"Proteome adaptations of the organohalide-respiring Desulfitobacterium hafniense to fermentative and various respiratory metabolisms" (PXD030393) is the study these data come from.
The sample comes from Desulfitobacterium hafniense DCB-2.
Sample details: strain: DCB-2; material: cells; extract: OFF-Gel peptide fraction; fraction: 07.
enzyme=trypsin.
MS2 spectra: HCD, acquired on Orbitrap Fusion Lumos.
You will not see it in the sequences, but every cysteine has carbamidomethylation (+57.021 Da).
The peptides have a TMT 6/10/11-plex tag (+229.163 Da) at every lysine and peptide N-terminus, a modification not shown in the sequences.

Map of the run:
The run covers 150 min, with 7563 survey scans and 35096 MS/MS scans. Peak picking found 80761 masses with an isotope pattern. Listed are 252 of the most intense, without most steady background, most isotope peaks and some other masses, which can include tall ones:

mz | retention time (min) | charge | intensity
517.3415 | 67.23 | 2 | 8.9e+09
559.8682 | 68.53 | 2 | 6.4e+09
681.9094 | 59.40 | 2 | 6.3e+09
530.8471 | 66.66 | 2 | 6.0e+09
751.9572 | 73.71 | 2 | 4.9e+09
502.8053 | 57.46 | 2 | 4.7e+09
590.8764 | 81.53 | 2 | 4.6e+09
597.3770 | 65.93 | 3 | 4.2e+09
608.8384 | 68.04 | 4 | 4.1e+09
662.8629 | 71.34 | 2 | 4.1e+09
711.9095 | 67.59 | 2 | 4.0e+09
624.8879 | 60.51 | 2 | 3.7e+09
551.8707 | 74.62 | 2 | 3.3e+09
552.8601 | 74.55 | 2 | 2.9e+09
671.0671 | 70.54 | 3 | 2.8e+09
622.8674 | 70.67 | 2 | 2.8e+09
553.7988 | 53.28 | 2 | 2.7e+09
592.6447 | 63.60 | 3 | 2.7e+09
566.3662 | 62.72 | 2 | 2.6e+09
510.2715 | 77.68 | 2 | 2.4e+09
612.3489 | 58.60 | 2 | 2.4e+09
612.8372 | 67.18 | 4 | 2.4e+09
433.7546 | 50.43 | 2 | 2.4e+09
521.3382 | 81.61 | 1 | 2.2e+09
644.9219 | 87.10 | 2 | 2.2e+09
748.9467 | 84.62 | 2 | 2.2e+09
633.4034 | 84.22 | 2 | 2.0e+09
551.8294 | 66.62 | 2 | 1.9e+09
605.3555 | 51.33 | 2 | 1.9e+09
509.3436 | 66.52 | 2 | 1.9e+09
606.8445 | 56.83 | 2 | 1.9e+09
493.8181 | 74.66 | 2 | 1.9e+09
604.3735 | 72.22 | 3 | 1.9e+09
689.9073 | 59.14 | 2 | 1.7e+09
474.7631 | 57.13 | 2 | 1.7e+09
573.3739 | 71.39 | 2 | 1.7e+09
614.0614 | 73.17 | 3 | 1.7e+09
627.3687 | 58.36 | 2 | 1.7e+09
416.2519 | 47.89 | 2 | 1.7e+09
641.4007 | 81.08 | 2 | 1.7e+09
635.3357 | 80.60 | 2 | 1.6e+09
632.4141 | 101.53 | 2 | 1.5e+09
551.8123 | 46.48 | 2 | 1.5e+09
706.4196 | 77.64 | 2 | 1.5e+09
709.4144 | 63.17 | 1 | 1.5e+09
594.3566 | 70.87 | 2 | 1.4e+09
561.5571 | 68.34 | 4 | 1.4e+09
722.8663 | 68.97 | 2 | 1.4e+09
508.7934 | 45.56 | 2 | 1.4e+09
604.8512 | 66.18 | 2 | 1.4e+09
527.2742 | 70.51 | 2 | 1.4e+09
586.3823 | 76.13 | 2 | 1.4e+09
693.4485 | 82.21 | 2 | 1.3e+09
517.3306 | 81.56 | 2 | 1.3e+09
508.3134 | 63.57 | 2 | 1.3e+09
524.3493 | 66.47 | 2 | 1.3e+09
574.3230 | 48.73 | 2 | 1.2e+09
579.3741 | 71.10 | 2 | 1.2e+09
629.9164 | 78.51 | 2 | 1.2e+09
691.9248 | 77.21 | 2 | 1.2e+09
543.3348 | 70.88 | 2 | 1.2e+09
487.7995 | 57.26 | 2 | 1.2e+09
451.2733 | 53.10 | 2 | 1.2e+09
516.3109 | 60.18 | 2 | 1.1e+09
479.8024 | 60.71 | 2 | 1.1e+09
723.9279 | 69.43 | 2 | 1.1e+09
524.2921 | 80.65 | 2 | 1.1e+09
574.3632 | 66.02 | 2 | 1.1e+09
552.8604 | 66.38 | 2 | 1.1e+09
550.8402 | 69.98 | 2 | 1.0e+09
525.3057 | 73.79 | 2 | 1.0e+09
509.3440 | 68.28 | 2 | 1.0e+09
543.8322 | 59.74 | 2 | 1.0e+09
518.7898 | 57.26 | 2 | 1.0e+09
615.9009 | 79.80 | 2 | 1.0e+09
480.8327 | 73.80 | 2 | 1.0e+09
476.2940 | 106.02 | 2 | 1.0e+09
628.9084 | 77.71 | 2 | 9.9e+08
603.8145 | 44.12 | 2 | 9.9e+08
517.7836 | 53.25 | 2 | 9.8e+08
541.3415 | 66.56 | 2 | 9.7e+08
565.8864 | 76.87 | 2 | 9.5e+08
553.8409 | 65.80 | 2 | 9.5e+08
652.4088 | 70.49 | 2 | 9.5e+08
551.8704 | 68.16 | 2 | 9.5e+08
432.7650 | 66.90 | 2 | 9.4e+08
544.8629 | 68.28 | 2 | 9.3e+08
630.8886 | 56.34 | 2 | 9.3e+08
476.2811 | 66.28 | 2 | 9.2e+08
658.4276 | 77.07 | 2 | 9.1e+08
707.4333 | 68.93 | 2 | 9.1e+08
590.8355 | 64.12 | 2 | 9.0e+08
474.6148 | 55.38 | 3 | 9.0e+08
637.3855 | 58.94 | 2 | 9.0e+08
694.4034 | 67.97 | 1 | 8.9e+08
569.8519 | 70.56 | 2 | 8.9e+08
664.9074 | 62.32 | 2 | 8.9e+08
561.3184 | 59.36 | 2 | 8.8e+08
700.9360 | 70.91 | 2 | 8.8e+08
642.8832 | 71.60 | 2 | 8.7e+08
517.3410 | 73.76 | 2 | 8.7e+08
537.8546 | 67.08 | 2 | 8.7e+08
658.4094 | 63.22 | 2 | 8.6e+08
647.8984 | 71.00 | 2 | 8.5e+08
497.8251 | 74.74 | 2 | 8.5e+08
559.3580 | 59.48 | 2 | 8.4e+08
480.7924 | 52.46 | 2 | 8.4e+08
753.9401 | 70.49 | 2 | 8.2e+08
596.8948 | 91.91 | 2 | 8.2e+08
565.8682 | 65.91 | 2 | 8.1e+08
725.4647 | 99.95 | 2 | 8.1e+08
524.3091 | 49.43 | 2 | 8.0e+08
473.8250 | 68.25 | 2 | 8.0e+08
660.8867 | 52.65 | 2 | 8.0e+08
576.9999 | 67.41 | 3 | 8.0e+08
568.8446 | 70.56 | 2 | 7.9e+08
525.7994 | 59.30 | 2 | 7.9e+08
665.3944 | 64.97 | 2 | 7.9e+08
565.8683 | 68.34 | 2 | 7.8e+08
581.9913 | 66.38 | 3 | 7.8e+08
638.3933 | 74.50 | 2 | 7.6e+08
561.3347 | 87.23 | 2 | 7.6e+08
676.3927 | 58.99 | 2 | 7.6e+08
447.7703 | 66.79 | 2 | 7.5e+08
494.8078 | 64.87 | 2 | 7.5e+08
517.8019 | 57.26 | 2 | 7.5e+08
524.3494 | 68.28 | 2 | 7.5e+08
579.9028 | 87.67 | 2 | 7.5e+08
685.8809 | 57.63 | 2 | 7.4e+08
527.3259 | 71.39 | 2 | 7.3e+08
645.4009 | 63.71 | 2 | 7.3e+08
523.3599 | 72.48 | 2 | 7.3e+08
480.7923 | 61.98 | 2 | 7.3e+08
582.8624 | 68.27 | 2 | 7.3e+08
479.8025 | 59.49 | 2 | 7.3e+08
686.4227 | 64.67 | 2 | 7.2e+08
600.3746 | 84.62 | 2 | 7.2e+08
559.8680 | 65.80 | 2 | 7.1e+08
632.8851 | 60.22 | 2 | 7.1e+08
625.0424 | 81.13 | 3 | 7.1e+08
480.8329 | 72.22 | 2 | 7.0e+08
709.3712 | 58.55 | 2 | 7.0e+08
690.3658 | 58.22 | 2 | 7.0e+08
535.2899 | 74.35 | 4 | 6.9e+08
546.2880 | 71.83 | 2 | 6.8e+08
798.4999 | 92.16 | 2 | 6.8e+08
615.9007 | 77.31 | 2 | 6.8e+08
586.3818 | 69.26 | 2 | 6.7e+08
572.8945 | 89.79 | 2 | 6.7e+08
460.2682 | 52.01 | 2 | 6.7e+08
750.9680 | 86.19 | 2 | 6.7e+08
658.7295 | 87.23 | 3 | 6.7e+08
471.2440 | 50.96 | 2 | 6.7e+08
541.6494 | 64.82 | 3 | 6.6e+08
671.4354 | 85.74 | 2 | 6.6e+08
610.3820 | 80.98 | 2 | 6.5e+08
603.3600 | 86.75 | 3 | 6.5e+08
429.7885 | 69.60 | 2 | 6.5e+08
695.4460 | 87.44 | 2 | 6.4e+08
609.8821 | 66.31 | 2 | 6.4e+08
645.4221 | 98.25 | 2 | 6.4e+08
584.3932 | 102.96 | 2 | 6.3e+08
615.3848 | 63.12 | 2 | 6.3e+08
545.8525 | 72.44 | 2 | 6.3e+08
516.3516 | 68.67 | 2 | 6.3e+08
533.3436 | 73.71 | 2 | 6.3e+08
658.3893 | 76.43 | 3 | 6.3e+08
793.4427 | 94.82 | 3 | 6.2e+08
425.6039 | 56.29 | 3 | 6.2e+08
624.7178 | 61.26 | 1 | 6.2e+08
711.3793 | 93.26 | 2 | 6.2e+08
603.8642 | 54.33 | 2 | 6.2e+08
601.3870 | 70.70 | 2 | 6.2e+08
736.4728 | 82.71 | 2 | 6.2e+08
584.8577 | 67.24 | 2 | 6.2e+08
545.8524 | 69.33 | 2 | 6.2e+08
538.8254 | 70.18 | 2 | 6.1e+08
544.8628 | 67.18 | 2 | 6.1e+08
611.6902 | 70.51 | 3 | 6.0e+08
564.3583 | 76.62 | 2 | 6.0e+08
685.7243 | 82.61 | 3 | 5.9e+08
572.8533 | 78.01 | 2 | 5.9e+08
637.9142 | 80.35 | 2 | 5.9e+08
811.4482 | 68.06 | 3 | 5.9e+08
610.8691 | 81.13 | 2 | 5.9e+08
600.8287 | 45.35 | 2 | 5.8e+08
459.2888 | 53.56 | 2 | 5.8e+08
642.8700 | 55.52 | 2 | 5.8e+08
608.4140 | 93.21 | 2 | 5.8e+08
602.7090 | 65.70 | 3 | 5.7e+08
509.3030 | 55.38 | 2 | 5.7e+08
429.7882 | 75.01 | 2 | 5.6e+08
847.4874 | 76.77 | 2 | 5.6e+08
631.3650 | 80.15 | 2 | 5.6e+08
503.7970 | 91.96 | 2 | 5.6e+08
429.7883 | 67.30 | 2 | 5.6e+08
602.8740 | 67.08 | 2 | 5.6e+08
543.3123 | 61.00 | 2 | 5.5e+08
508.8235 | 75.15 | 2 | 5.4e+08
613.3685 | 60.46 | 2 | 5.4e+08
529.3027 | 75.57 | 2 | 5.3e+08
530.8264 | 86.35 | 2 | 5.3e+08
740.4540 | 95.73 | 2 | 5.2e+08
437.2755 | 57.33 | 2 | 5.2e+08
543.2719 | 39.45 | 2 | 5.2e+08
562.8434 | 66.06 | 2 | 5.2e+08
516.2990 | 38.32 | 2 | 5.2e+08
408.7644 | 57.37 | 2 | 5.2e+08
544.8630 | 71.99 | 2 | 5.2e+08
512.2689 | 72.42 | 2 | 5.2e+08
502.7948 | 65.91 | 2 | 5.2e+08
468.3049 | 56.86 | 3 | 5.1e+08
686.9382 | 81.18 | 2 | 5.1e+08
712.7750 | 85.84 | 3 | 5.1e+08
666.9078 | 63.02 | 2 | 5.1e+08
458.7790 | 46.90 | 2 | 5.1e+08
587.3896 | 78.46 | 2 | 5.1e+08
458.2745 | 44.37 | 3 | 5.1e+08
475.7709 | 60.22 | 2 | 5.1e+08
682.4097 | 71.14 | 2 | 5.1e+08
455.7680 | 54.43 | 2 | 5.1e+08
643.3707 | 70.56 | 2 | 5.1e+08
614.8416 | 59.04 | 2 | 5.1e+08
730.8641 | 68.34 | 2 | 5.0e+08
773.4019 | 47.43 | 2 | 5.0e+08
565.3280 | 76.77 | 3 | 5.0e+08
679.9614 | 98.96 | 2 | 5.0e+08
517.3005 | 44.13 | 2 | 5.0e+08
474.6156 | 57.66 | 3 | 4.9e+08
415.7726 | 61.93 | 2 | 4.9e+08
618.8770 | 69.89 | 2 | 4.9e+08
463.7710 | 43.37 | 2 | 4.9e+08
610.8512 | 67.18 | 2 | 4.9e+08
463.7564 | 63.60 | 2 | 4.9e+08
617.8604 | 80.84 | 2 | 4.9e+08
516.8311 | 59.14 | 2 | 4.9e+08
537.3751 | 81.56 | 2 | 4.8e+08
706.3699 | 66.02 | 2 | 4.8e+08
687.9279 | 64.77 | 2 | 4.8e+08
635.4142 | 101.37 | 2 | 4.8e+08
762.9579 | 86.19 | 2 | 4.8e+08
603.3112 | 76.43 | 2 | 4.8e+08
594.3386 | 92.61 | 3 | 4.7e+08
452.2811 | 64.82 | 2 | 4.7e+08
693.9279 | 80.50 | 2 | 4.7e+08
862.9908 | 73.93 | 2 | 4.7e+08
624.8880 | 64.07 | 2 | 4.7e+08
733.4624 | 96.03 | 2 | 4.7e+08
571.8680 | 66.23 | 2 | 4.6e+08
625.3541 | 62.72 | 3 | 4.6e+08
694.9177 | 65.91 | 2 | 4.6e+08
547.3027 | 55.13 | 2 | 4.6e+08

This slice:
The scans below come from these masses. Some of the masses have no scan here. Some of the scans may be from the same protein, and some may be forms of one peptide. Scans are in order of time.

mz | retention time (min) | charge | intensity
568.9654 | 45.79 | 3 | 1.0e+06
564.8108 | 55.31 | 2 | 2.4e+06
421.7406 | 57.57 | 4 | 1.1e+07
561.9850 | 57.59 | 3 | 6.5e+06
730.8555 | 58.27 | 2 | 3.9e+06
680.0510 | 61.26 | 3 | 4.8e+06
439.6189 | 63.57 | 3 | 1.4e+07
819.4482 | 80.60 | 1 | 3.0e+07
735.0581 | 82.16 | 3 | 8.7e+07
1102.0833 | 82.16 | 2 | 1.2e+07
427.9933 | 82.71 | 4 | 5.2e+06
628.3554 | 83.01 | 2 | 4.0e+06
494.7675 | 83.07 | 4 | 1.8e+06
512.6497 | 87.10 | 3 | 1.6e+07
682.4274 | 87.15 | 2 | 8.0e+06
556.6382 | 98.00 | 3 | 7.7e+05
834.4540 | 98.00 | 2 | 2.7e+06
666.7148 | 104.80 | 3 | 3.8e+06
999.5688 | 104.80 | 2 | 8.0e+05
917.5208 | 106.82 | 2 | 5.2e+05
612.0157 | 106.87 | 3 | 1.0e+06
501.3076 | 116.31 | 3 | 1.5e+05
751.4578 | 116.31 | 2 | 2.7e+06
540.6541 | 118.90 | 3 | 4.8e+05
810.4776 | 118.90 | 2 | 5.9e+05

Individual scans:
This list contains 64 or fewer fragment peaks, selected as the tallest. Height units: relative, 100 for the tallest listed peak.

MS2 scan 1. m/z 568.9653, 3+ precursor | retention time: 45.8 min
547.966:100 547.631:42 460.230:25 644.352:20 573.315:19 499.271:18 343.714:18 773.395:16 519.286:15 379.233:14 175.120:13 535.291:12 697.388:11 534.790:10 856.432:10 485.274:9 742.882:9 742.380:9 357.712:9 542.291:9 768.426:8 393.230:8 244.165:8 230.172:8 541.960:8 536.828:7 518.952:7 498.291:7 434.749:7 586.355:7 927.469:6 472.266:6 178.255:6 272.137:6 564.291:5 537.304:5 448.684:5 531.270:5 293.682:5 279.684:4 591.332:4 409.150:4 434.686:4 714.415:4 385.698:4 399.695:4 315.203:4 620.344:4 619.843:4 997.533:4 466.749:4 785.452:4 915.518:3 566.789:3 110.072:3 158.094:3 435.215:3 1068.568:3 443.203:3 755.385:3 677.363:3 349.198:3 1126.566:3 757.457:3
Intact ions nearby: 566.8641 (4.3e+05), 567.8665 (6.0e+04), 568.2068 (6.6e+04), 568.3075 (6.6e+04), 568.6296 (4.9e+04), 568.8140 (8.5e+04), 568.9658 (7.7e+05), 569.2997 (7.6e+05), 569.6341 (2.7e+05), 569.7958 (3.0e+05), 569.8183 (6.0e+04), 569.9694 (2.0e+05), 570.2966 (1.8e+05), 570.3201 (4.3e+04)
Best hit: REAQAM[Oxidation]EALGNNR
Match probability: 0.99
From: Phage shock protein A, PspA (Dhaf_3317, B8G2I5)
Annotated peaks: {"y1-NH3": 158.094, "y1": 175.120, "tag ion": 230.172, "y2-NH3": 272.137, "b3++": 293.682, "b4-NH3++": 349.198, "b4++": 357.712, "b5++": 393.230, "y4-NH3": 443.203, "y4": 460.230, "b6++": 466.749, "b2-NH3": 498.291, "b7++": 531.270, "parent-CH4SO+++": 547.631, "b8++": 566.789, "y5": 573.315, "b3": 586.355, "y6": 644.352, "b4-NH3": 697.388, "b4": 714.415, "y7-H2O": 755.385, "a5": 757.457, "b5-NH3": 768.426, "y7": 773.395, "b5": 785.452, "y8-CH4SO": 856.432, "y9-CH4SO": 927.469, "b7-CH4SO": 997.533, "b8-CH4SO": 1068.568, "y11-CH4SO": 1126.566}

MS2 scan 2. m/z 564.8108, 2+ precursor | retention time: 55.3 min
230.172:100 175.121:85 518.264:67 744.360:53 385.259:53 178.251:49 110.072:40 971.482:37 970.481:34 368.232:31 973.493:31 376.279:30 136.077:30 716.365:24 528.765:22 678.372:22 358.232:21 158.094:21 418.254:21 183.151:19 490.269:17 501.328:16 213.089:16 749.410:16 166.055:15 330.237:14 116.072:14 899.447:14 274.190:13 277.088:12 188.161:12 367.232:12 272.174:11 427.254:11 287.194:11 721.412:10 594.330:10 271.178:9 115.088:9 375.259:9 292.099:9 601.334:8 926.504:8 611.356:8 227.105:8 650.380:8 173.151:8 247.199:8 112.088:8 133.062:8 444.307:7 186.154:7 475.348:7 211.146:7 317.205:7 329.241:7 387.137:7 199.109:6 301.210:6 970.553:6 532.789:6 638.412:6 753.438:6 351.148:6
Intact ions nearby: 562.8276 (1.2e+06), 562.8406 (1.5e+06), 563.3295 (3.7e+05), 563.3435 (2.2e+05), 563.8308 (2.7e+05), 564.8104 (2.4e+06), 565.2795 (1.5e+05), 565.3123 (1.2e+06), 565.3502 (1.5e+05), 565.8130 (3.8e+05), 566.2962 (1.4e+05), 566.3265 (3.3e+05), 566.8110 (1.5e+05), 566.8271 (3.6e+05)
Best hit: GACPEPLR
Match probability: 0.95
From: lipoate--protein ligase (Dhaf_2894, B8FYJ4)
Annotated peaks: {"R-NH3 immonium": 112.088, "y1-NH3": 158.094, "y1": 175.121, "tag ion": 230.172, "y2-NH3": 271.178, "b1": 287.194, "a2": 330.237, "b2": 358.232, "y3-NH3": 368.232, "y3": 385.259, "internal-CPE": 387.137, "a3": 490.269, "b3": 518.264, "y5-NH3": 594.330, "y5": 611.356, "a5": 716.365, "b5": 744.360}

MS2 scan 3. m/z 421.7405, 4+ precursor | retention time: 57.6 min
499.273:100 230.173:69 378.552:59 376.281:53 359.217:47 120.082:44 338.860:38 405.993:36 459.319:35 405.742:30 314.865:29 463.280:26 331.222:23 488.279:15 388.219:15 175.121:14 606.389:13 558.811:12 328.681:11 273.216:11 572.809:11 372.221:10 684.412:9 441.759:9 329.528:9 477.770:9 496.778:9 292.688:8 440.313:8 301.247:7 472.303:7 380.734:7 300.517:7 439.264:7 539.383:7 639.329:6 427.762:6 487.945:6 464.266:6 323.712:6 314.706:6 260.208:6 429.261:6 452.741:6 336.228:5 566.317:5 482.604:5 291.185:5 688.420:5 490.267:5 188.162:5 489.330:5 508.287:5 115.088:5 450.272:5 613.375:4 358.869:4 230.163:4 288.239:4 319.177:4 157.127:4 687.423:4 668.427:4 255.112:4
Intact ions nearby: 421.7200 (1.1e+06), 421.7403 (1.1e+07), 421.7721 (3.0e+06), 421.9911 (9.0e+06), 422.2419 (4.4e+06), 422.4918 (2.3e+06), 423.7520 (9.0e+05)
Best hit: ELRDRDFM[Oxidation]K
Match probability: 0.99
From: Large ribosomal subunit protein uL14 (rplN, B8G1X6)
Annotated peaks: {"F immonium": 120.082, "tag ion": 230.173, "b5+++": 300.517, "b3++": 314.706, "a1": 331.222, "b6+++": 338.860, "b1": 359.217, "b4++": 372.221, "y1": 376.281, "parent-CH4SO++++": 405.742, "parent-CH4SO++++ 13C": 405.993, "b5-NH3++": 441.759, "b5++": 450.272, "y2-CH4SO": 459.319, "b2": 472.303, "b6-NH3++": 499.273, "b7-NH3++": 572.809, "y3-CH4SO": 606.389}

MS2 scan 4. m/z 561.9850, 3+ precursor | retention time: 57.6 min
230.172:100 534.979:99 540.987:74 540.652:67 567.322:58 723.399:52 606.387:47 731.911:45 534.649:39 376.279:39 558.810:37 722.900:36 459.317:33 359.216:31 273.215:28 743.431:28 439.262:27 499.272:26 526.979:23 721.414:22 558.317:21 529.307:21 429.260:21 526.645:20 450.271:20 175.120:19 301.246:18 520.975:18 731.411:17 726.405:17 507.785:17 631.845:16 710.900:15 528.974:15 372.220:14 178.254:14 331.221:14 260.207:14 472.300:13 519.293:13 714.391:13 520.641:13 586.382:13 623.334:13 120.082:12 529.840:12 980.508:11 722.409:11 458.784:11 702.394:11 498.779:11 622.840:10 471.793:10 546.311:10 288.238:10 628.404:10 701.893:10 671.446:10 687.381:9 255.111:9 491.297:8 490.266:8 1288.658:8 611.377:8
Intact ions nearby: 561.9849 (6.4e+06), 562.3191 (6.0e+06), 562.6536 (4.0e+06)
The same neutral mass as scan 3, in a different charge state and at about the same time. Recurring here: that scan's b1, b2, b4++, b5++ and y1.
Best hit: ELRDRDFM[Oxidation]K
Match probability: 0.99
From: Large ribosomal subunit protein uL14 (rplN, B8G1X6)
Annotated peaks: {"F immonium": 120.082, "tag ion": 230.172, "a1": 331.221, "b1": 359.216, "b4++": 372.220, "y1": 376.279, "b5++": 450.271, "y2-CH4SO": 459.317, "b2": 472.300, "b6-H2O++": 498.779, "b6-NH3++": 499.272, "b6++": 507.785, "parent-CH4SO+++": 540.652, "parent-CH4SO+++ 13C": 540.987, "y3-CH4SO": 606.387, "b3-NH3": 611.377, "b3": 628.404, "y4-CH4SO": 721.414, "b4-NH3": 726.405, "b4": 743.431}

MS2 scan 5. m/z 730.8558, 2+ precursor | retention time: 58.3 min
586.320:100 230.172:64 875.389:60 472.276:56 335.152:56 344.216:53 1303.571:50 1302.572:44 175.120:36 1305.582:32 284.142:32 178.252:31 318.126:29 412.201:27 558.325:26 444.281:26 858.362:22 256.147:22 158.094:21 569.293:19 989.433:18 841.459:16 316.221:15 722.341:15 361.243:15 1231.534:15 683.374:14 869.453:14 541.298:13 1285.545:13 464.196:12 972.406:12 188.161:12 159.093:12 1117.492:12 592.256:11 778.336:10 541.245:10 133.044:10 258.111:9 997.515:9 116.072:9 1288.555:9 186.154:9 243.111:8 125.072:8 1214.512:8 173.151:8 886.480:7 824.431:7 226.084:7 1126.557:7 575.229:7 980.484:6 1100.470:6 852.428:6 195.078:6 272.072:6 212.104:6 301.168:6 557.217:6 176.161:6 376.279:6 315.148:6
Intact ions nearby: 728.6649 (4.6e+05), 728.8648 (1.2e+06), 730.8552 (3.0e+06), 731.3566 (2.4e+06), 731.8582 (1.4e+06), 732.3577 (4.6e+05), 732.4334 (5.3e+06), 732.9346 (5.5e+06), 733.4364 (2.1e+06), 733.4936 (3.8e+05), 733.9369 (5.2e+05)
Best hit: NQNPWQECR
Match probability: 0.99
From: lipoate--protein ligase (Dhaf_2894, B8FYJ4)
Annotated peaks: {"C(cam) immonium": 133.044, "y1-NH3": 158.094, "W immonium": 159.093, "y1": 175.120, "internal-NP": 212.104, "tag ion": 230.172, "internal-QN": 243.111, "internal-PW-CO": 256.147, "internal-QE": 258.111, "internal-PW": 284.142, "internal-WQ": 315.148, "a1": 316.221, "y2-NH3": 318.126, "y2": 335.152, "b1": 344.216, "internal-PWQ": 412.201, "a2": 444.281, "y3": 464.196, "b2": 472.276, "internal-PWQE": 541.245, "a3": 558.325, "b3-NH3": 569.293, "y4-NH3": 575.229, "b3": 586.320, "y4": 592.256, "b4": 683.374, "parent-NH3++": 722.341, "y5": 778.336, "a5": 841.459, "b5-NH3": 852.428, "y6-NH3": 858.362, "b5": 869.453, "y6": 875.389, "y7-NH3": 972.406, "b6-NH3": 980.484, "y7": 989.433, "b6": 997.515, "y8-NH3": 1100.470, "y8": 1117.492, "b7": 1126.557}

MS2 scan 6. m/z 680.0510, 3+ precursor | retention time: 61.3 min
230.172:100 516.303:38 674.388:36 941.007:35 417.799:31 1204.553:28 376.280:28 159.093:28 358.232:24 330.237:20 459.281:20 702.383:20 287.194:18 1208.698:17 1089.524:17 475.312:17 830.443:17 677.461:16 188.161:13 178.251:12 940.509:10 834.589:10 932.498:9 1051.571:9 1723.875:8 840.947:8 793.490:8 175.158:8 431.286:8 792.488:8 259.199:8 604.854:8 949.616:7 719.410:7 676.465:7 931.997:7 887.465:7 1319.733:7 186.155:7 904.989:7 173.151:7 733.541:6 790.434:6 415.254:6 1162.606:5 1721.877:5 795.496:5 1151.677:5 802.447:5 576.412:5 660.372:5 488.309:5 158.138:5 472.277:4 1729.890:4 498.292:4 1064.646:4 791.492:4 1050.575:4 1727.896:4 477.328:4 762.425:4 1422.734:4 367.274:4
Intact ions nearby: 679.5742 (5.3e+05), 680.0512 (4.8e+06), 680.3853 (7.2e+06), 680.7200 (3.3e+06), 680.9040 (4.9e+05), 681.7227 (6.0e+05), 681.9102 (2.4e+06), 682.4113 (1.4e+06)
Best hit: GATGWQGSDDTKK
Match probability: 0.99
From: Flagellar hook-associated protein 3 (Dhaf_4194, B8FTV9)
Annotated peaks: {"W immonium": 159.093, "tag ion": 230.172, "a1": 259.199, "b1": 287.194, "a2": 330.237, "b2": 358.232, "y2++": 367.274, "y1": 376.280, "y3++": 417.799, "a3": 431.286, "b3": 459.281, "y4++": 475.312, "a4": 488.309, "b4-H2O": 498.292, "b4": 516.303, "y7++": 604.854, "y8-NH3++": 660.372, "a5": 674.388, "b5": 702.383, "y2": 733.541, "y10++": 790.434, "a6": 802.447, "b6": 830.443, "y3": 834.589, "b7": 887.465, "y4": 949.616, "y5": 1064.646, "b9": 1089.524, "y6": 1151.677, "b10": 1204.553, "y7": 1208.698, "y8-NH3": 1319.733}

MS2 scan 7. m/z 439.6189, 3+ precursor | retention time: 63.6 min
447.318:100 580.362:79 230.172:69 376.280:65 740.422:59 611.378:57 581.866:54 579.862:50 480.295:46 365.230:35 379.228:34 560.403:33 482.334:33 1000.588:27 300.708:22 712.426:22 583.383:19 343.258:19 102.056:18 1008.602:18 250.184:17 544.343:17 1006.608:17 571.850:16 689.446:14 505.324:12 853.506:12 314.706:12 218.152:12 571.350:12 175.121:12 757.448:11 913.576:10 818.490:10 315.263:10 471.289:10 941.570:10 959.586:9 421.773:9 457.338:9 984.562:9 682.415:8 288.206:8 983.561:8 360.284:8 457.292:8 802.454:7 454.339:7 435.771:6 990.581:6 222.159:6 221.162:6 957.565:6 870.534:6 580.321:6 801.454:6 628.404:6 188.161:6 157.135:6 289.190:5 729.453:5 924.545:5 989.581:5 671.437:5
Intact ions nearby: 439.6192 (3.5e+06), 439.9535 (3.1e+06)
Best hit: IREELAK
Match probability: 0.50
Alternatives: LREELAK (0.50)
These differ only by I and L, which have the same mass.
From: Uncharacterized protein (Dhaf_0629, B8FV49)
Annotated peaks (best match): {"E immonium": 102.056, "tag ion": 230.172, "b2++": 250.184, "b3++": 314.706, "a1": 315.263, "b1": 343.258, "y1": 376.280, "b4++": 379.228, "b5++": 435.771, "y2": 447.318, "b6++": 471.289, "b2-NH3": 482.334, "y3": 560.403, "b3-NH3": 611.378, "b3": 628.404, "y4-H2O": 671.437, "y4": 689.446, "a4": 729.453, "b4-NH3": 740.422, "b4": 757.448, "y5": 818.490, "b5-NH3": 853.506, "b5": 870.534, "a6": 913.576, "b6-NH3": 924.545, "b6": 941.570, "y6-NH3": 957.565}

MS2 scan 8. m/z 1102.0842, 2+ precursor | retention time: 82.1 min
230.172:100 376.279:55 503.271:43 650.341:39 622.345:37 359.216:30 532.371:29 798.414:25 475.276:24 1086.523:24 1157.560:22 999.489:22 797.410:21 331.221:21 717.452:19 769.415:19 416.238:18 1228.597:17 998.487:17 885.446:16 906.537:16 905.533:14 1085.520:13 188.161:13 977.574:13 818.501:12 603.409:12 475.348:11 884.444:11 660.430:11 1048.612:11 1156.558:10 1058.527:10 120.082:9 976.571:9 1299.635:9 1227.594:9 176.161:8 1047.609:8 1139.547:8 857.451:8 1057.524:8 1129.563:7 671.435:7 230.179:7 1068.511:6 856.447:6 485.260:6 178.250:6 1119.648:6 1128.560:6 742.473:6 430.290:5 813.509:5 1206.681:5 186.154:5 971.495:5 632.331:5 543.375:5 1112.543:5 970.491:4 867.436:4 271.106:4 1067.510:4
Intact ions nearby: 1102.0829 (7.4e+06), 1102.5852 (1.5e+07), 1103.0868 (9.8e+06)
Best hit: EGSFFSNSAAASTGGAGVK
Match probability: 0.99
From: Dinitrogenase iron-molybdenum cofactor biosynthesis protein (Dhaf_1982, B8FRA7)
Annotated peaks: {"F immonium": 120.082, "tag ion": 230.172, "a1": 331.221, "b1": 359.216, "y1": 376.279, "b2": 416.238, "a3": 475.276, "y2": 475.348, "b3-H2O": 485.260, "b3": 503.271, "y3": 532.371, "y4": 603.409, "a4": 622.345, "b4-H2O": 632.331, "b4": 650.341, "y5": 660.430, "y6": 717.452, "a5": 769.415, "b5": 797.410, "y7": 818.501, "a6": 856.447, "b6": 884.444, "y8": 905.533, "a7": 970.491, "a7 13C": 971.495, "y9": 976.571, "b7": 998.487, "y10": 1047.609, "a8": 1057.524, "a8 13C": 1058.527, "b8-H2O": 1067.510, "b8": 1085.520, "a9": 1128.560, "a9 13C": 1129.563, "b9": 1156.558, "b10": 1227.594}

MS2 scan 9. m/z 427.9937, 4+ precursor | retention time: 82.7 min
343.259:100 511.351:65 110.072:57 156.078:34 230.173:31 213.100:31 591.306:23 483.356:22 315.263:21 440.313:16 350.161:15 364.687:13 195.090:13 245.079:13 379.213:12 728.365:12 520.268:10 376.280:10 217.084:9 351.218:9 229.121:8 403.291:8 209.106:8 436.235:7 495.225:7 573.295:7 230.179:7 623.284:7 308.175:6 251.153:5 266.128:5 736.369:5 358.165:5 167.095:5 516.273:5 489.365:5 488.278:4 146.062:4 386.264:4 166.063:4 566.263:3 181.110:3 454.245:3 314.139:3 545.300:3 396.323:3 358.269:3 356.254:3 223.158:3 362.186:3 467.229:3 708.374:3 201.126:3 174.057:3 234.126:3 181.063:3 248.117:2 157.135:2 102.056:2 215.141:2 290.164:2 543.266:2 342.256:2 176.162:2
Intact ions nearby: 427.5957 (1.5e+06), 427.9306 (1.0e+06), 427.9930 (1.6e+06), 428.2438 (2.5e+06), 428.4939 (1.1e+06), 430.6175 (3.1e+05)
Best hit: LPALDEIHAGLHGH
Match probability: 0.99
From: Dinitrogenase iron-molybdenum cofactor biosynthesis protein (Dhaf_1982, B8FRA7)
Annotated peaks: {"E immonium": 102.056, "H immonium": 110.072, "y1": 156.078, "internal-HA-CO": 181.110, "y2-H2O": 195.090, "internal-LD-CO": 201.126, "internal-HA": 209.106, "y2": 213.100, "internal-DE-CO": 217.084, "internal-IH-CO": 223.158, "internal-LD": 229.121, "tag ion": 230.173, "internal-DE": 245.079, "internal-IH": 251.153, "internal-HAG": 266.128, "internal-GLH": 308.175, "a1": 315.263, "b1": 343.259, "y3": 350.161, "internal-LDE": 358.165, "y7++": 364.687, "internal-IHAG": 379.213, "b2": 440.313, "a3": 483.356, "internal-DEIH": 495.225, "b3": 511.351, "y5": 520.268, "y10++": 543.266, "y6": 591.306, "y7": 728.365}

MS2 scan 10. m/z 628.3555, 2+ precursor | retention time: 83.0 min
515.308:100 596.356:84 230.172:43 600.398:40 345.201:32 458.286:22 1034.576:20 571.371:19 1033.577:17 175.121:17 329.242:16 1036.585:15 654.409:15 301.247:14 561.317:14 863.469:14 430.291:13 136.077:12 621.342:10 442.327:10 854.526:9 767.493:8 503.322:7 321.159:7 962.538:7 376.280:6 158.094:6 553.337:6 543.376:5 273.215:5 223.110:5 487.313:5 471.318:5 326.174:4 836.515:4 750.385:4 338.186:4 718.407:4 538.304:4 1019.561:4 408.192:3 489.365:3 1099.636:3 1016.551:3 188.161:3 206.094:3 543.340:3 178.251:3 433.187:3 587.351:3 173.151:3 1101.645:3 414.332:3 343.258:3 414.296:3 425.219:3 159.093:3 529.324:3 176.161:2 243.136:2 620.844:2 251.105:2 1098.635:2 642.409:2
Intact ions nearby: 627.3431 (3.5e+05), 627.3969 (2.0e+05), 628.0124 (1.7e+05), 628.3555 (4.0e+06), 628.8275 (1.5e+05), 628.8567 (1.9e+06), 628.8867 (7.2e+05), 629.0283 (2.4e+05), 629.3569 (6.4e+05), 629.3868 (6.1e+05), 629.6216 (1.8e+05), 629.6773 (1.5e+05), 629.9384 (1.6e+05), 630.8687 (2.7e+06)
Best hit: VLEM[Oxidation]LSYR
Match probability: 0.99
From: Uncharacterized protein (Dhaf_4444, B8FVP7)
Annotated peaks: {"Y immonium": 136.077, "y1-NH3": 158.094, "y1": 175.121, "tag ion": 230.172, "a1": 301.247, "y2-NH3": 321.159, "b1": 329.242, "y2": 338.186, "y3-NH3": 408.192, "a2": 414.332, "y3": 425.219, "b2": 442.327, "y4": 538.304, "a3": 543.376, "b3": 571.371, "parent-CH4SO++": 596.356, "y5-CH4SO": 621.342, "b4-CH4SO": 654.409, "b4": 718.407, "y6-CH4SO": 750.385, "b5-CH4SO": 767.493, "b6-CH4SO": 854.526, "y7-CH4SO": 863.469}

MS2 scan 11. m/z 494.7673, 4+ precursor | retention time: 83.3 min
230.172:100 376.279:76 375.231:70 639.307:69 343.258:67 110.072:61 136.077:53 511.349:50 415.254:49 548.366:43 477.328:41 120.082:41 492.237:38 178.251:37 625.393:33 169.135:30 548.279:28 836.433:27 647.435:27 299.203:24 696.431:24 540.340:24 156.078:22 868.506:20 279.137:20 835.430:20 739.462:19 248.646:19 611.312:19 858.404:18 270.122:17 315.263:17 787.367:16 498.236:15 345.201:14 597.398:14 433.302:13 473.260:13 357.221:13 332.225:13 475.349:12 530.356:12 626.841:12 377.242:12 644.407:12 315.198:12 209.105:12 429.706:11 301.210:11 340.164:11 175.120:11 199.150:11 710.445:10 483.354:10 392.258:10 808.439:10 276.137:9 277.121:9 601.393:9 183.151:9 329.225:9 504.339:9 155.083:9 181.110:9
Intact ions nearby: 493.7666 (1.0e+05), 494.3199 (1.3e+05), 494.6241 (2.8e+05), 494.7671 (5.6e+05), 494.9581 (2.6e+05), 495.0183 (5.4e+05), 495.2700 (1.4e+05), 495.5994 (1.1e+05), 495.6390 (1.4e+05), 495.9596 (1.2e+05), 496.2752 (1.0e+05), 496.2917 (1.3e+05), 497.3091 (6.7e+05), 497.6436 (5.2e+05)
Best hit: LPALDEIHAGLH[Oxidation]GHGGH
Match probability: 0.40
Alternatives: LPALDEIHAGLHGH[Oxidation]GGH (0.35); something else (0.25)
The site of the modification is ambiguous.
From: Dinitrogenase iron-molybdenum cofactor biosynthesis protein (Dhaf_1982, B8FRA7), if the peptide is right
Annotated peaks (best match): {"H immonium": 110.072, "y1": 156.078, "tag ion": 230.172, "y3": 270.122, "a1": 315.263, "b1": 343.258, "y9++": 429.706, "a3": 483.354, "y10++": 498.236, "b3": 511.349, "b5": 739.462, "y8": 787.367, "y9": 858.404, "b6": 868.506}

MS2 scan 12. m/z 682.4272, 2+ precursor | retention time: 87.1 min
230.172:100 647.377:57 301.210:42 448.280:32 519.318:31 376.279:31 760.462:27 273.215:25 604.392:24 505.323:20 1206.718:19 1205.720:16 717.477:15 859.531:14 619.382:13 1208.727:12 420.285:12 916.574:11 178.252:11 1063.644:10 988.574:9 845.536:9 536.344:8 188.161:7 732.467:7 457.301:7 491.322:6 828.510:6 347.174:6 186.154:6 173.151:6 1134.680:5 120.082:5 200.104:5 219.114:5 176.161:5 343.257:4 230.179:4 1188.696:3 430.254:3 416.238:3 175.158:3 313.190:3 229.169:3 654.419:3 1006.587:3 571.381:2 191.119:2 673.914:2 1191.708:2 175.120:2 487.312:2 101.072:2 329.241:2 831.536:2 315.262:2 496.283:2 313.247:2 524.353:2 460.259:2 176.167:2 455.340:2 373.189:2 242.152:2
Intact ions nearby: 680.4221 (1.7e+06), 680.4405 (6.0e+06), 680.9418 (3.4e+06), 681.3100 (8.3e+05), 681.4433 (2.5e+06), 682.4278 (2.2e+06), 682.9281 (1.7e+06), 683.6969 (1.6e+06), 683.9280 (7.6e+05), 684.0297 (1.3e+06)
Best hit: AFAQIVEK
Match probability: 0.99
From: Arsenite-activated ATPase ArsA (Dhaf_1189, B8G132)
Annotated peaks: {"Q immonium": 101.072, "F immonium": 120.082, "internal-FA-CO": 191.119, "internal-AQ": 200.104, "internal-FA": 219.114, "tag ion": 230.172, "internal-QI": 242.152, "a1": 273.215, "b1": 301.210, "internal-AQI": 313.190, "internal-FAQ": 347.174, "y1": 376.279, "a2": 420.285, "b2": 448.280, "internal-FAQI": 460.259, "y2-H2O": 487.312, "a3": 491.322, "y2": 505.323, "b3": 519.318, "y3": 604.392, "a4": 619.382, "b4": 647.377, "parent-NH3++": 673.914, "y4": 717.477, "a5": 732.467, "b5": 760.462, "y5-NH3": 828.510, "a6": 831.536, "y5": 845.536, "b6": 859.531, "y6": 916.574, "b7": 988.574, "y7": 1063.644}

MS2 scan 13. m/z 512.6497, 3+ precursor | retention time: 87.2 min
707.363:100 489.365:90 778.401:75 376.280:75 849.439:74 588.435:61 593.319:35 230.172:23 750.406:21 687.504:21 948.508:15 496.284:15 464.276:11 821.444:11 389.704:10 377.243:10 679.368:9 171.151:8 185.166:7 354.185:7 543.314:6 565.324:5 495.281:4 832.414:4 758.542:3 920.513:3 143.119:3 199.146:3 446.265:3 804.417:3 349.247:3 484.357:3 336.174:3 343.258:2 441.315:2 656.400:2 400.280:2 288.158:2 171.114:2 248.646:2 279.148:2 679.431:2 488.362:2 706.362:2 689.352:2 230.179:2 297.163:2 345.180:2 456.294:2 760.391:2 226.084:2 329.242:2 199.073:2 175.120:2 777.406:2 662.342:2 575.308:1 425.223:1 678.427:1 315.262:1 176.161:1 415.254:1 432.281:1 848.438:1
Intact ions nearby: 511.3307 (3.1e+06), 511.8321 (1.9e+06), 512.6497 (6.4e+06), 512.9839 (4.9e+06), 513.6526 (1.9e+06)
Best hit: FSENAAVVIK
Match probability: 0.99
From: Large ribosomal subunit protein uL14 (rplN, B8G1X6)
Annotated peaks: {"internal-AV-CO": 143.119, "internal-AV": 171.114, "internal-VV-CO": 171.151, "internal-VV": 199.146, "tag ion": 230.172, "a1": 349.247, "y1": 376.280, "b1": 377.243, "b2-H2O": 446.265, "b2": 464.276, "y2": 489.365, "a3": 565.324, "b3-H2O": 575.308, "y3": 588.435, "b3": 593.319, "a4": 679.368, "y4": 687.504, "b4-H2O": 689.352, "b4": 707.363, "a5": 750.406, "y5": 758.542, "b5-H2O": 760.391, "b5": 778.401, "a6": 821.444, "b6-NH3": 832.414, "b6": 849.439, "a7": 920.513, "b7": 948.508}

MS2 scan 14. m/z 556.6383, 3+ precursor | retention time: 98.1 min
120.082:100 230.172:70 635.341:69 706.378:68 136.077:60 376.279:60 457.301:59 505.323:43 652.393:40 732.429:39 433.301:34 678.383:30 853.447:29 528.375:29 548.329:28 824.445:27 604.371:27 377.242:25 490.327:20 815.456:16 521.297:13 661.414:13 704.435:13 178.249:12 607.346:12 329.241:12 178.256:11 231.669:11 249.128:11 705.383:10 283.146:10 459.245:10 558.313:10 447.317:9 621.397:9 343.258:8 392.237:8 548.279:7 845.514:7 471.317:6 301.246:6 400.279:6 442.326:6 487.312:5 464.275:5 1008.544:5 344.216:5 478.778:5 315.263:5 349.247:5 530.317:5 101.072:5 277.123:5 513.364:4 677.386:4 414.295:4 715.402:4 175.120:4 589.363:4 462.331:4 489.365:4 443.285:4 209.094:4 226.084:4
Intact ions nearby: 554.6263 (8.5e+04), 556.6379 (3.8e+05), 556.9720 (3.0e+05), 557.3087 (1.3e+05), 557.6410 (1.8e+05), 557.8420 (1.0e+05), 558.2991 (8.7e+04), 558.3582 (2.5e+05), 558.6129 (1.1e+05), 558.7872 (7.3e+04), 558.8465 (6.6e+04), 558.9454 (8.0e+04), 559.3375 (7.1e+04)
Best hit: FSGNAFYFEK
Match probability: 0.99
From: lipoate--protein ligase (Dhaf_2894, B8FYJ4)
Annotated peaks: {"F immonium": 120.082, "Y immonium": 136.077, "tag ion": 230.172, "internal-FE": 277.123, "a1": 349.247, "y1": 376.279, "b1": 377.242, "b2": 464.275, "y2-H2O": 487.312, "y2": 505.323, "b3": 521.297, "a4": 607.346, "b4": 635.341, "y3": 652.393, "a5": 678.383, "b5": 706.378, "y4": 815.456, "b6": 853.447}

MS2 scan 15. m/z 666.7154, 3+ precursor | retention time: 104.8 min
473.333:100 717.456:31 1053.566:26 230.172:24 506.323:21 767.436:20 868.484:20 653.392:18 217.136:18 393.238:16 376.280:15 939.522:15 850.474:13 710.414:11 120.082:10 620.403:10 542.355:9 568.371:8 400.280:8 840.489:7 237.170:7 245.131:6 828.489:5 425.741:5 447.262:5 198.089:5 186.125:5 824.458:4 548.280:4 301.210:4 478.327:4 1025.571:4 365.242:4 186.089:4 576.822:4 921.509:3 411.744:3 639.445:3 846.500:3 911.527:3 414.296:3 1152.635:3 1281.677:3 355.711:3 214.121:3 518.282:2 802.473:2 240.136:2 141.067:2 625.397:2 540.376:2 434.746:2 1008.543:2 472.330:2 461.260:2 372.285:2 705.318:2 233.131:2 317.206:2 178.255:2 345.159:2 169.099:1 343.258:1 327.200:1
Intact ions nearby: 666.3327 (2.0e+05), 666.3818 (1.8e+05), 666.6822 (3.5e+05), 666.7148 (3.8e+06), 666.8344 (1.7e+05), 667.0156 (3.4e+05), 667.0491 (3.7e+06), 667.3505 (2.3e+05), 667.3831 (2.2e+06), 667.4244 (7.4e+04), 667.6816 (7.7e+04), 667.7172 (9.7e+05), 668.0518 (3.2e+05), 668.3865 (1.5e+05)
Best hit: YIFGGTANVEPFPK
Match probability: 0.99
From: Flagellar hook-associated protein 3 (Dhaf_4194, B8FTV9)
Annotated peaks: {"F immonium": 120.082, "internal-AN": 186.089, "internal-NV-CO": 186.125, "internal-NV": 214.121, "internal-PF-CO": 217.136, "tag ion": 230.172, "y2++": 237.170, "internal-PF": 245.131, "a1": 365.242, "y1": 376.280, "b1": 393.238, "y2": 473.333, "a2": 478.327, "b2": 506.323, "y3": 620.403, "a3": 625.397, "b3": 653.392, "b4": 710.414, "y4": 717.456, "b5": 767.436, "y5-H2O": 828.489, "a6": 840.489, "y5": 846.500, "b6-H2O": 850.474, "b6": 868.484, "a7": 911.527, "b7-H2O": 921.509, "b7": 939.522, "a8": 1025.571, "b8": 1053.566, "b9": 1152.635, "b10": 1281.677}

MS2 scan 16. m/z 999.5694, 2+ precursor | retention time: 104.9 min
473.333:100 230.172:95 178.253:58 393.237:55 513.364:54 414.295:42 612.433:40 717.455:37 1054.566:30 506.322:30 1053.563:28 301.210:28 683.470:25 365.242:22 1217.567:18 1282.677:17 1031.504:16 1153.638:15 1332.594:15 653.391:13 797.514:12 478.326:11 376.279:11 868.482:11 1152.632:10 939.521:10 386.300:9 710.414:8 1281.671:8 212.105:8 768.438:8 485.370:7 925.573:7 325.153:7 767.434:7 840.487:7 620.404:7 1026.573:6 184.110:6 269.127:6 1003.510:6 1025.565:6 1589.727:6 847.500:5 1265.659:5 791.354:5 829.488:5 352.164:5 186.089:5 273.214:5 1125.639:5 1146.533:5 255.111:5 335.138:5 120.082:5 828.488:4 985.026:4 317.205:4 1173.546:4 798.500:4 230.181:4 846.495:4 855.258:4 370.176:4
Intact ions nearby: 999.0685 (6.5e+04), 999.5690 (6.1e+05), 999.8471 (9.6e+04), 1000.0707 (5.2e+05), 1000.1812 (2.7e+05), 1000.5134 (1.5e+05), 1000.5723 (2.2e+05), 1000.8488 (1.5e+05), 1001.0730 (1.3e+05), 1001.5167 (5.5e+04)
The same neutral mass as scan 15, at another charge and at about the same time. Shared peaks include that scan's b8, b9, b10, y1, y2, y3, y4 and y5.
Best hit: YIFGGTANVEPFPK
Match probability: 0.99
From: Flagellar hook-associated protein 3 (Dhaf_4194, B8FTV9)
Annotated peaks: {"F immonium": 120.082, "tag ion": 230.172, "a1": 365.242, "y1": 376.279, "b1": 393.237, "y2": 473.333, "a2": 478.326, "b2": 506.322, "y3": 620.404, "b3": 653.391, "b4": 710.414, "y4": 717.455, "b5": 767.434, "y5-H2O": 828.488, "a6": 840.487, "y5": 846.495, "b6": 868.482, "b7": 939.521, "a8": 1025.565, "a8 13C": 1026.573, "b8": 1053.563, "b8 13C": 1054.566, "b9": 1152.632, "b10": 1281.671}

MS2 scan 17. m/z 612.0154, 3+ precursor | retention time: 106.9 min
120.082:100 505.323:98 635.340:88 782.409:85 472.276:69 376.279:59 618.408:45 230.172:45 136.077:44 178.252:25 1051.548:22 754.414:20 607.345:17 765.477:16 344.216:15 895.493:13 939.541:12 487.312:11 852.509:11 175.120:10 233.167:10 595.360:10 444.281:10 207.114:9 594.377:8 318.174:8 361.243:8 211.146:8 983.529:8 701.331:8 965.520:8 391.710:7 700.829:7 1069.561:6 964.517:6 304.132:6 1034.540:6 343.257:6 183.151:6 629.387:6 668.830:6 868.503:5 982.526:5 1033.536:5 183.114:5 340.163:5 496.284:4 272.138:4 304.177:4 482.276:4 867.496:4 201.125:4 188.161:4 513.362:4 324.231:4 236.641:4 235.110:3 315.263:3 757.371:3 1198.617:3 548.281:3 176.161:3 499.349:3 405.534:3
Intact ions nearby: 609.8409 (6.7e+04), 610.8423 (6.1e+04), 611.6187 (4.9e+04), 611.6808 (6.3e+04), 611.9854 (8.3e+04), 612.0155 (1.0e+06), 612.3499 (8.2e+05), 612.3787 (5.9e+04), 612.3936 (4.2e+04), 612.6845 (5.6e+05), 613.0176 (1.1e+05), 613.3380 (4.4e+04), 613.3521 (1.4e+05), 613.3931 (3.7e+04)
Best hit: NQYFISSFIEK
Match probability: 0.99
From: Uncharacterized protein (Dhaf_0629, B8FV49)
Annotated peaks: {"F immonium": 120.082, "Y immonium": 136.077, "internal-IS-H2O": 183.114, "internal-IS": 201.125, "internal-SF-CO": 207.114, "tag ion": 230.172, "internal-SF": 235.110, "b1": 344.216, "y1": 376.279, "a2": 444.281, "b2": 472.276, "y2-H2O": 487.312, "y2": 505.323, "a3": 607.345, "y3": 618.408, "b3": 635.340, "a4": 754.414, "y4": 765.477, "b4": 782.409, "y5": 852.509, "a5": 867.496, "b5": 895.493, "y6": 939.541, "b6-H2O": 964.517, "b6": 982.526, "b7-H2O": 1051.548, "b7": 1069.561, "b8-H2O": 1198.617}

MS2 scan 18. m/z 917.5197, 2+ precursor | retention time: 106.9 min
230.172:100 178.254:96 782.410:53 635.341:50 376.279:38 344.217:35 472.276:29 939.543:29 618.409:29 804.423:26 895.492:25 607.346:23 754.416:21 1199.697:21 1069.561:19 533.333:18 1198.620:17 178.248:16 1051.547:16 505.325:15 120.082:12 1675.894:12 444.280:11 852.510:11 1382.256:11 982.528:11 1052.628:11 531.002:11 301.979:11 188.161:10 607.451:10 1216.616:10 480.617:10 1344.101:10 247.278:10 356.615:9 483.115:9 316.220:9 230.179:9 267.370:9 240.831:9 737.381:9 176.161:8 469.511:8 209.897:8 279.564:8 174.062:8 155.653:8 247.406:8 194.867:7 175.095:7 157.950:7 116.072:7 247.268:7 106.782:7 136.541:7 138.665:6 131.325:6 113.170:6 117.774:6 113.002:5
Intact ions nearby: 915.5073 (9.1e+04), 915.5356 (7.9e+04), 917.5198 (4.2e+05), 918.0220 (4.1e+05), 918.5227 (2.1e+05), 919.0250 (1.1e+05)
The same neutral mass as scan 17, in a different charge state and at about the same time. Recurring here: scan 17's b5, b6, b7, y1, y2, y3, y5 and y6.
Best hit: NQYFISSFIEK
Match probability: 0.99
From: Uncharacterized protein (Dhaf_0629, B8FV49)
Annotated peaks: {"F immonium": 120.082, "tag ion": 230.172, "a1": 316.220, "b1": 344.217, "y1": 376.279, "a2": 444.280, "b2": 472.276, "y2": 505.325, "a3": 607.346, "y3": 618.409, "b3": 635.341, "a4": 754.416, "b4": 782.410, "y5": 852.510, "b5": 895.492, "y6": 939.543, "b6": 982.528, "b7-H2O": 1051.547, "y7": 1052.628, "b7": 1069.561, "b8-H2O": 1198.620, "y8": 1199.697}

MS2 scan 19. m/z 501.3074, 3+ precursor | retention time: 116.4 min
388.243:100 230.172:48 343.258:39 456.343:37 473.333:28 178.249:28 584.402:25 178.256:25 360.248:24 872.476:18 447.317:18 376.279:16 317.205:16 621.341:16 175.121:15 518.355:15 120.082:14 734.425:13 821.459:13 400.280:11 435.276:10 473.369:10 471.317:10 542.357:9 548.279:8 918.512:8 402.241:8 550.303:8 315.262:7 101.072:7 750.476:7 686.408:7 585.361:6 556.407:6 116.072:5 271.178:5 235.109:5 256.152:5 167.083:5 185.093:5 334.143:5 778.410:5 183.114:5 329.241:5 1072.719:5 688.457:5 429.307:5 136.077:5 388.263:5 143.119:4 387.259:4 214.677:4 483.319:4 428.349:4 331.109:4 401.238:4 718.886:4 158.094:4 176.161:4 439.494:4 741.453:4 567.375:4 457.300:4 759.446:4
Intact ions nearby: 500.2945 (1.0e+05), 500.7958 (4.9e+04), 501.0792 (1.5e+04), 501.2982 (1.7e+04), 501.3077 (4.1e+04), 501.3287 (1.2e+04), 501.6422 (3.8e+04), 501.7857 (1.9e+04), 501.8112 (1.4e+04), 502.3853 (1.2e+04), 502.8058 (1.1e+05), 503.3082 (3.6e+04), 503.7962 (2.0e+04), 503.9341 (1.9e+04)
Best hit: IIQPSLADFLR
Match probability: 0.99
From: Flagellar hook-associated protein 3 (Dhaf_4194, B8FTV9)
Annotated peaks: {"Q immonium": 101.072, "F immonium": 120.082, "y1-NH3": 158.094, "y1": 175.121, "tag ion": 230.172, "y2-NH3": 271.178, "a1": 315.262, "internal-ADF": 334.143, "b1": 343.258, "a2": 428.349, "y3": 435.276, "b2": 456.343, "y4": 550.303, "a3": 556.407, "b3-NH3": 567.375, "b3": 584.402, "y5": 621.341, "y6": 734.425, "b5-H2O": 750.476, "y7": 821.459, "y8": 918.512}

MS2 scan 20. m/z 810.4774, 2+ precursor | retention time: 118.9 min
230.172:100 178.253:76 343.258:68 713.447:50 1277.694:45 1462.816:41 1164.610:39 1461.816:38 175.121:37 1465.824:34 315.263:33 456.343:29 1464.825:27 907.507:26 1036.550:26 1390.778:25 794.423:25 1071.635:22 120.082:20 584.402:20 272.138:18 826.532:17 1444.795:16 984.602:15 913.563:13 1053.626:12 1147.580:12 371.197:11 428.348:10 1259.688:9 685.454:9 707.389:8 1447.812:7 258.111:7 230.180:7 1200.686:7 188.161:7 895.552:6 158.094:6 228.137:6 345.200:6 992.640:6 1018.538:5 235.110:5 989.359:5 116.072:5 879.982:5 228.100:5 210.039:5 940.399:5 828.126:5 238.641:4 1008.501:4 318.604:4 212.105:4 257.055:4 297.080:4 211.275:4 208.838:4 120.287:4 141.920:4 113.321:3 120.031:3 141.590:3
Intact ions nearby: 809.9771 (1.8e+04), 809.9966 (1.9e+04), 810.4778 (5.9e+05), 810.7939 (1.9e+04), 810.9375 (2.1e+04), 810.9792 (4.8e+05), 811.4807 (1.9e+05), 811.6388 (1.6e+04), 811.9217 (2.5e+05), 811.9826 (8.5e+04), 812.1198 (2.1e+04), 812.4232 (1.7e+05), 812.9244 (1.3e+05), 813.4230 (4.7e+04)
Best hit: LIQEISASFLNR
Match probability: 0.99
From: lipoate--protein ligase (Dhaf_2894, B8FYJ4)
Annotated peaks: {"F immonium": 120.082, "y1-NH3": 158.094, "y1": 175.121, "internal-LN": 228.137, "tag ion": 230.172, "internal-SF": 235.110, "internal-QE": 258.111, "y2-NH3": 272.138, "a1": 315.263, "b1": 343.258, "internal-IQE": 371.197, "a2": 428.348, "b2": 456.343, "b3": 584.402, "a4": 685.454, "y6": 707.389, "b4": 713.447, "y7": 794.423, "b5": 826.532, "b6-H2O": 895.552, "y8": 907.507, "b6": 913.563, "b7": 984.602, "y9-H2O": 1018.538, "y9": 1036.550, "b8-H2O": 1053.626, "b8": 1071.635, "y10-NH3": 1147.580, "y10": 1164.610, "b9-H2O": 1200.686, "y11-H2O": 1259.688, "y11": 1277.694}

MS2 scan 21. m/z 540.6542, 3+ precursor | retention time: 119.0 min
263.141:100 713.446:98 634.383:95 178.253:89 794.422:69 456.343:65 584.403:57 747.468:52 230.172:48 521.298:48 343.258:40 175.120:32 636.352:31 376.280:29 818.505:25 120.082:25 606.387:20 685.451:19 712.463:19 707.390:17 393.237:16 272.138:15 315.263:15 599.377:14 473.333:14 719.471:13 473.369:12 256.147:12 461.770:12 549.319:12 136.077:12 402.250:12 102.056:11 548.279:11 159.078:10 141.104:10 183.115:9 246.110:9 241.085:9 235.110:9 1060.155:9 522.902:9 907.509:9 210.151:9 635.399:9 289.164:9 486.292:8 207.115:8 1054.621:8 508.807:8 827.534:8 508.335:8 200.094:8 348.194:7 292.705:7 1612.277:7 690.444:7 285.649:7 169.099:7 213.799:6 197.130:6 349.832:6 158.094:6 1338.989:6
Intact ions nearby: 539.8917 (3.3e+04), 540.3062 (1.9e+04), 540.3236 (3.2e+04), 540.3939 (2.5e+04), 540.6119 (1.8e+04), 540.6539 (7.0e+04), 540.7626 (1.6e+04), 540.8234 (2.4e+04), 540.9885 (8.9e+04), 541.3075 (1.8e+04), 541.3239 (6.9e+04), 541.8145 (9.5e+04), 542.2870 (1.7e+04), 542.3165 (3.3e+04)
The same neutral mass as scan 20, at another charge and at about the same time. The peaks in common include that scan's b1, b2, b3, b4, y1, y6, y7 and y8.
Best hit: LIQEISASFLNR
Match probability: 0.99
From: lipoate--protein ligase (Dhaf_2894, B8FYJ4)
Annotated peaks: {"E immonium": 102.056, "F immonium": 120.082, "y1-NH3": 158.094, "y1": 175.120, "tag ion": 230.172, "internal-SAS": 246.110, "y2-NH3": 272.138, "y2": 289.164, "a1": 315.263, "b1": 343.258, "internal-SFL": 348.194, "y3": 402.250, "b2": 456.343, "y4": 549.319, "b3": 584.403, "y5": 636.352, "a4": 685.451, "y6": 707.390, "b4": 713.446, "y7": 794.422, "y8": 907.509}

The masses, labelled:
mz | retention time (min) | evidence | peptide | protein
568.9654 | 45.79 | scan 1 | REAQAM[Oxidation]EALGNNR | Phage shock protein A, PspA (B8G2I5)
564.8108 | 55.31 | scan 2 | GACPEPLR | lipoate--protein ligase (B8FYJ4)
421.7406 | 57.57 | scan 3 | ELRDRDFM[Oxidation]K | rplN
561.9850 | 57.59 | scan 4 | ELRDRDFM[Oxidation]K | rplN
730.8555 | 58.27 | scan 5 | NQNPWQECR | lipoate--protein ligase (B8FYJ4)
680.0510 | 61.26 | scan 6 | GATGWQGSDDTKK | Flagellar hook-associated protein 3 (B8FTV9)
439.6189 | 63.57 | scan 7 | IREELAK (I or L uncertain) | Uncharacterized protein (B8FV49)
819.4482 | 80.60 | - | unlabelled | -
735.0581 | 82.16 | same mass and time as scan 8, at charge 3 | EGSFFSNSAAASTGGAGVK | Dinitrogenase iron-molybdenum cofactor biosynthesis protein (B8FRA7)
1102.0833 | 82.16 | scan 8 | EGSFFSNSAAASTGGAGVK | Dinitrogenase iron-molybdenum cofactor biosynthesis protein (B8FRA7)
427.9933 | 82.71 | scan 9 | LPALDEIHAGLHGH | Dinitrogenase iron-molybdenum cofactor biosynthesis protein (B8FRA7)
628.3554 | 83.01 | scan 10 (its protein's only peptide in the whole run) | VLEM[Oxidation]LSYR | Uncharacterized protein (B8FVP7) (rests on one peptide)
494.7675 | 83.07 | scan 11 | LPALDEIHAGLH[Oxidation]GHGGH (only a guess) | Dinitrogenase iron-molybdenum cofactor biosynthesis protein (B8FRA7), if the peptide is right
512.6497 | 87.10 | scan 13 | FSENAAVVIK | rplN
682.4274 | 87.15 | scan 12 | AFAQIVEK | Arsenite-activated ATPase ArsA (B8G132)
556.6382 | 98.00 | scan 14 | FSGNAFYFEK | lipoate--protein ligase (B8FYJ4)
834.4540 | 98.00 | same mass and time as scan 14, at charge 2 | FSGNAFYFEK | lipoate--protein ligase (B8FYJ4)
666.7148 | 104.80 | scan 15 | YIFGGTANVEPFPK | Flagellar hook-associated protein 3 (B8FTV9)
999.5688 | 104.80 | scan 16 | YIFGGTANVEPFPK | Flagellar hook-associated protein 3 (B8FTV9)
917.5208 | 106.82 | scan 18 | NQYFISSFIEK | Uncharacterized protein (B8FV49)
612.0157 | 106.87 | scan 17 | NQYFISSFIEK | Uncharacterized protein (B8FV49)
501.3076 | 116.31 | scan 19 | IIQPSLADFLR | Flagellar hook-associated protein 3 (B8FTV9)
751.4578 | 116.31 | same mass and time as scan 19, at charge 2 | IIQPSLADFLR | Flagellar hook-associated protein 3 (B8FTV9)
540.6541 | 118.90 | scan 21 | LIQEISASFLNR | lipoate--protein ligase (B8FYJ4)
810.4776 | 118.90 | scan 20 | LIQEISASFLNR | lipoate--protein ligase (B8FYJ4)

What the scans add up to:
- Scans 2, 5, 14, 20 and 21: 4 peptides of lipoate--protein ligase (Dhaf_2894, B8FYJ4). These scans cover residues 52-60, 134-143, 212-219 and 285-296 of its 334 residues.
- Scans 3, 4 and 13: 2 peptides of Large ribosomal subunit protein uL14 (rplN, B8G1X6). These scans cover residues 79-88 and 105-113 of its 122 residues.
- Scans 6, 15, 16 and 19: 3 peptides of Flagellar hook-associated protein 3 (Dhaf_4194, B8FTV9). These scans cover residues 134-160 and 317-327 of its 327 residues.
- Scans 7, 17 and 18: 2 peptides of Uncharacterized protein (Dhaf_0629, B8FV49). These scans cover residues 62-72 and 246-252 of its 528 residues.
- Scans 8 and 9: 2 peptides of Dinitrogenase iron-molybdenum cofactor biosynthesis protein (Dhaf_1982, B8FRA7). These scans cover residues 35-53 and 106-119 of its 122 residues. Scan 11 may belong here too.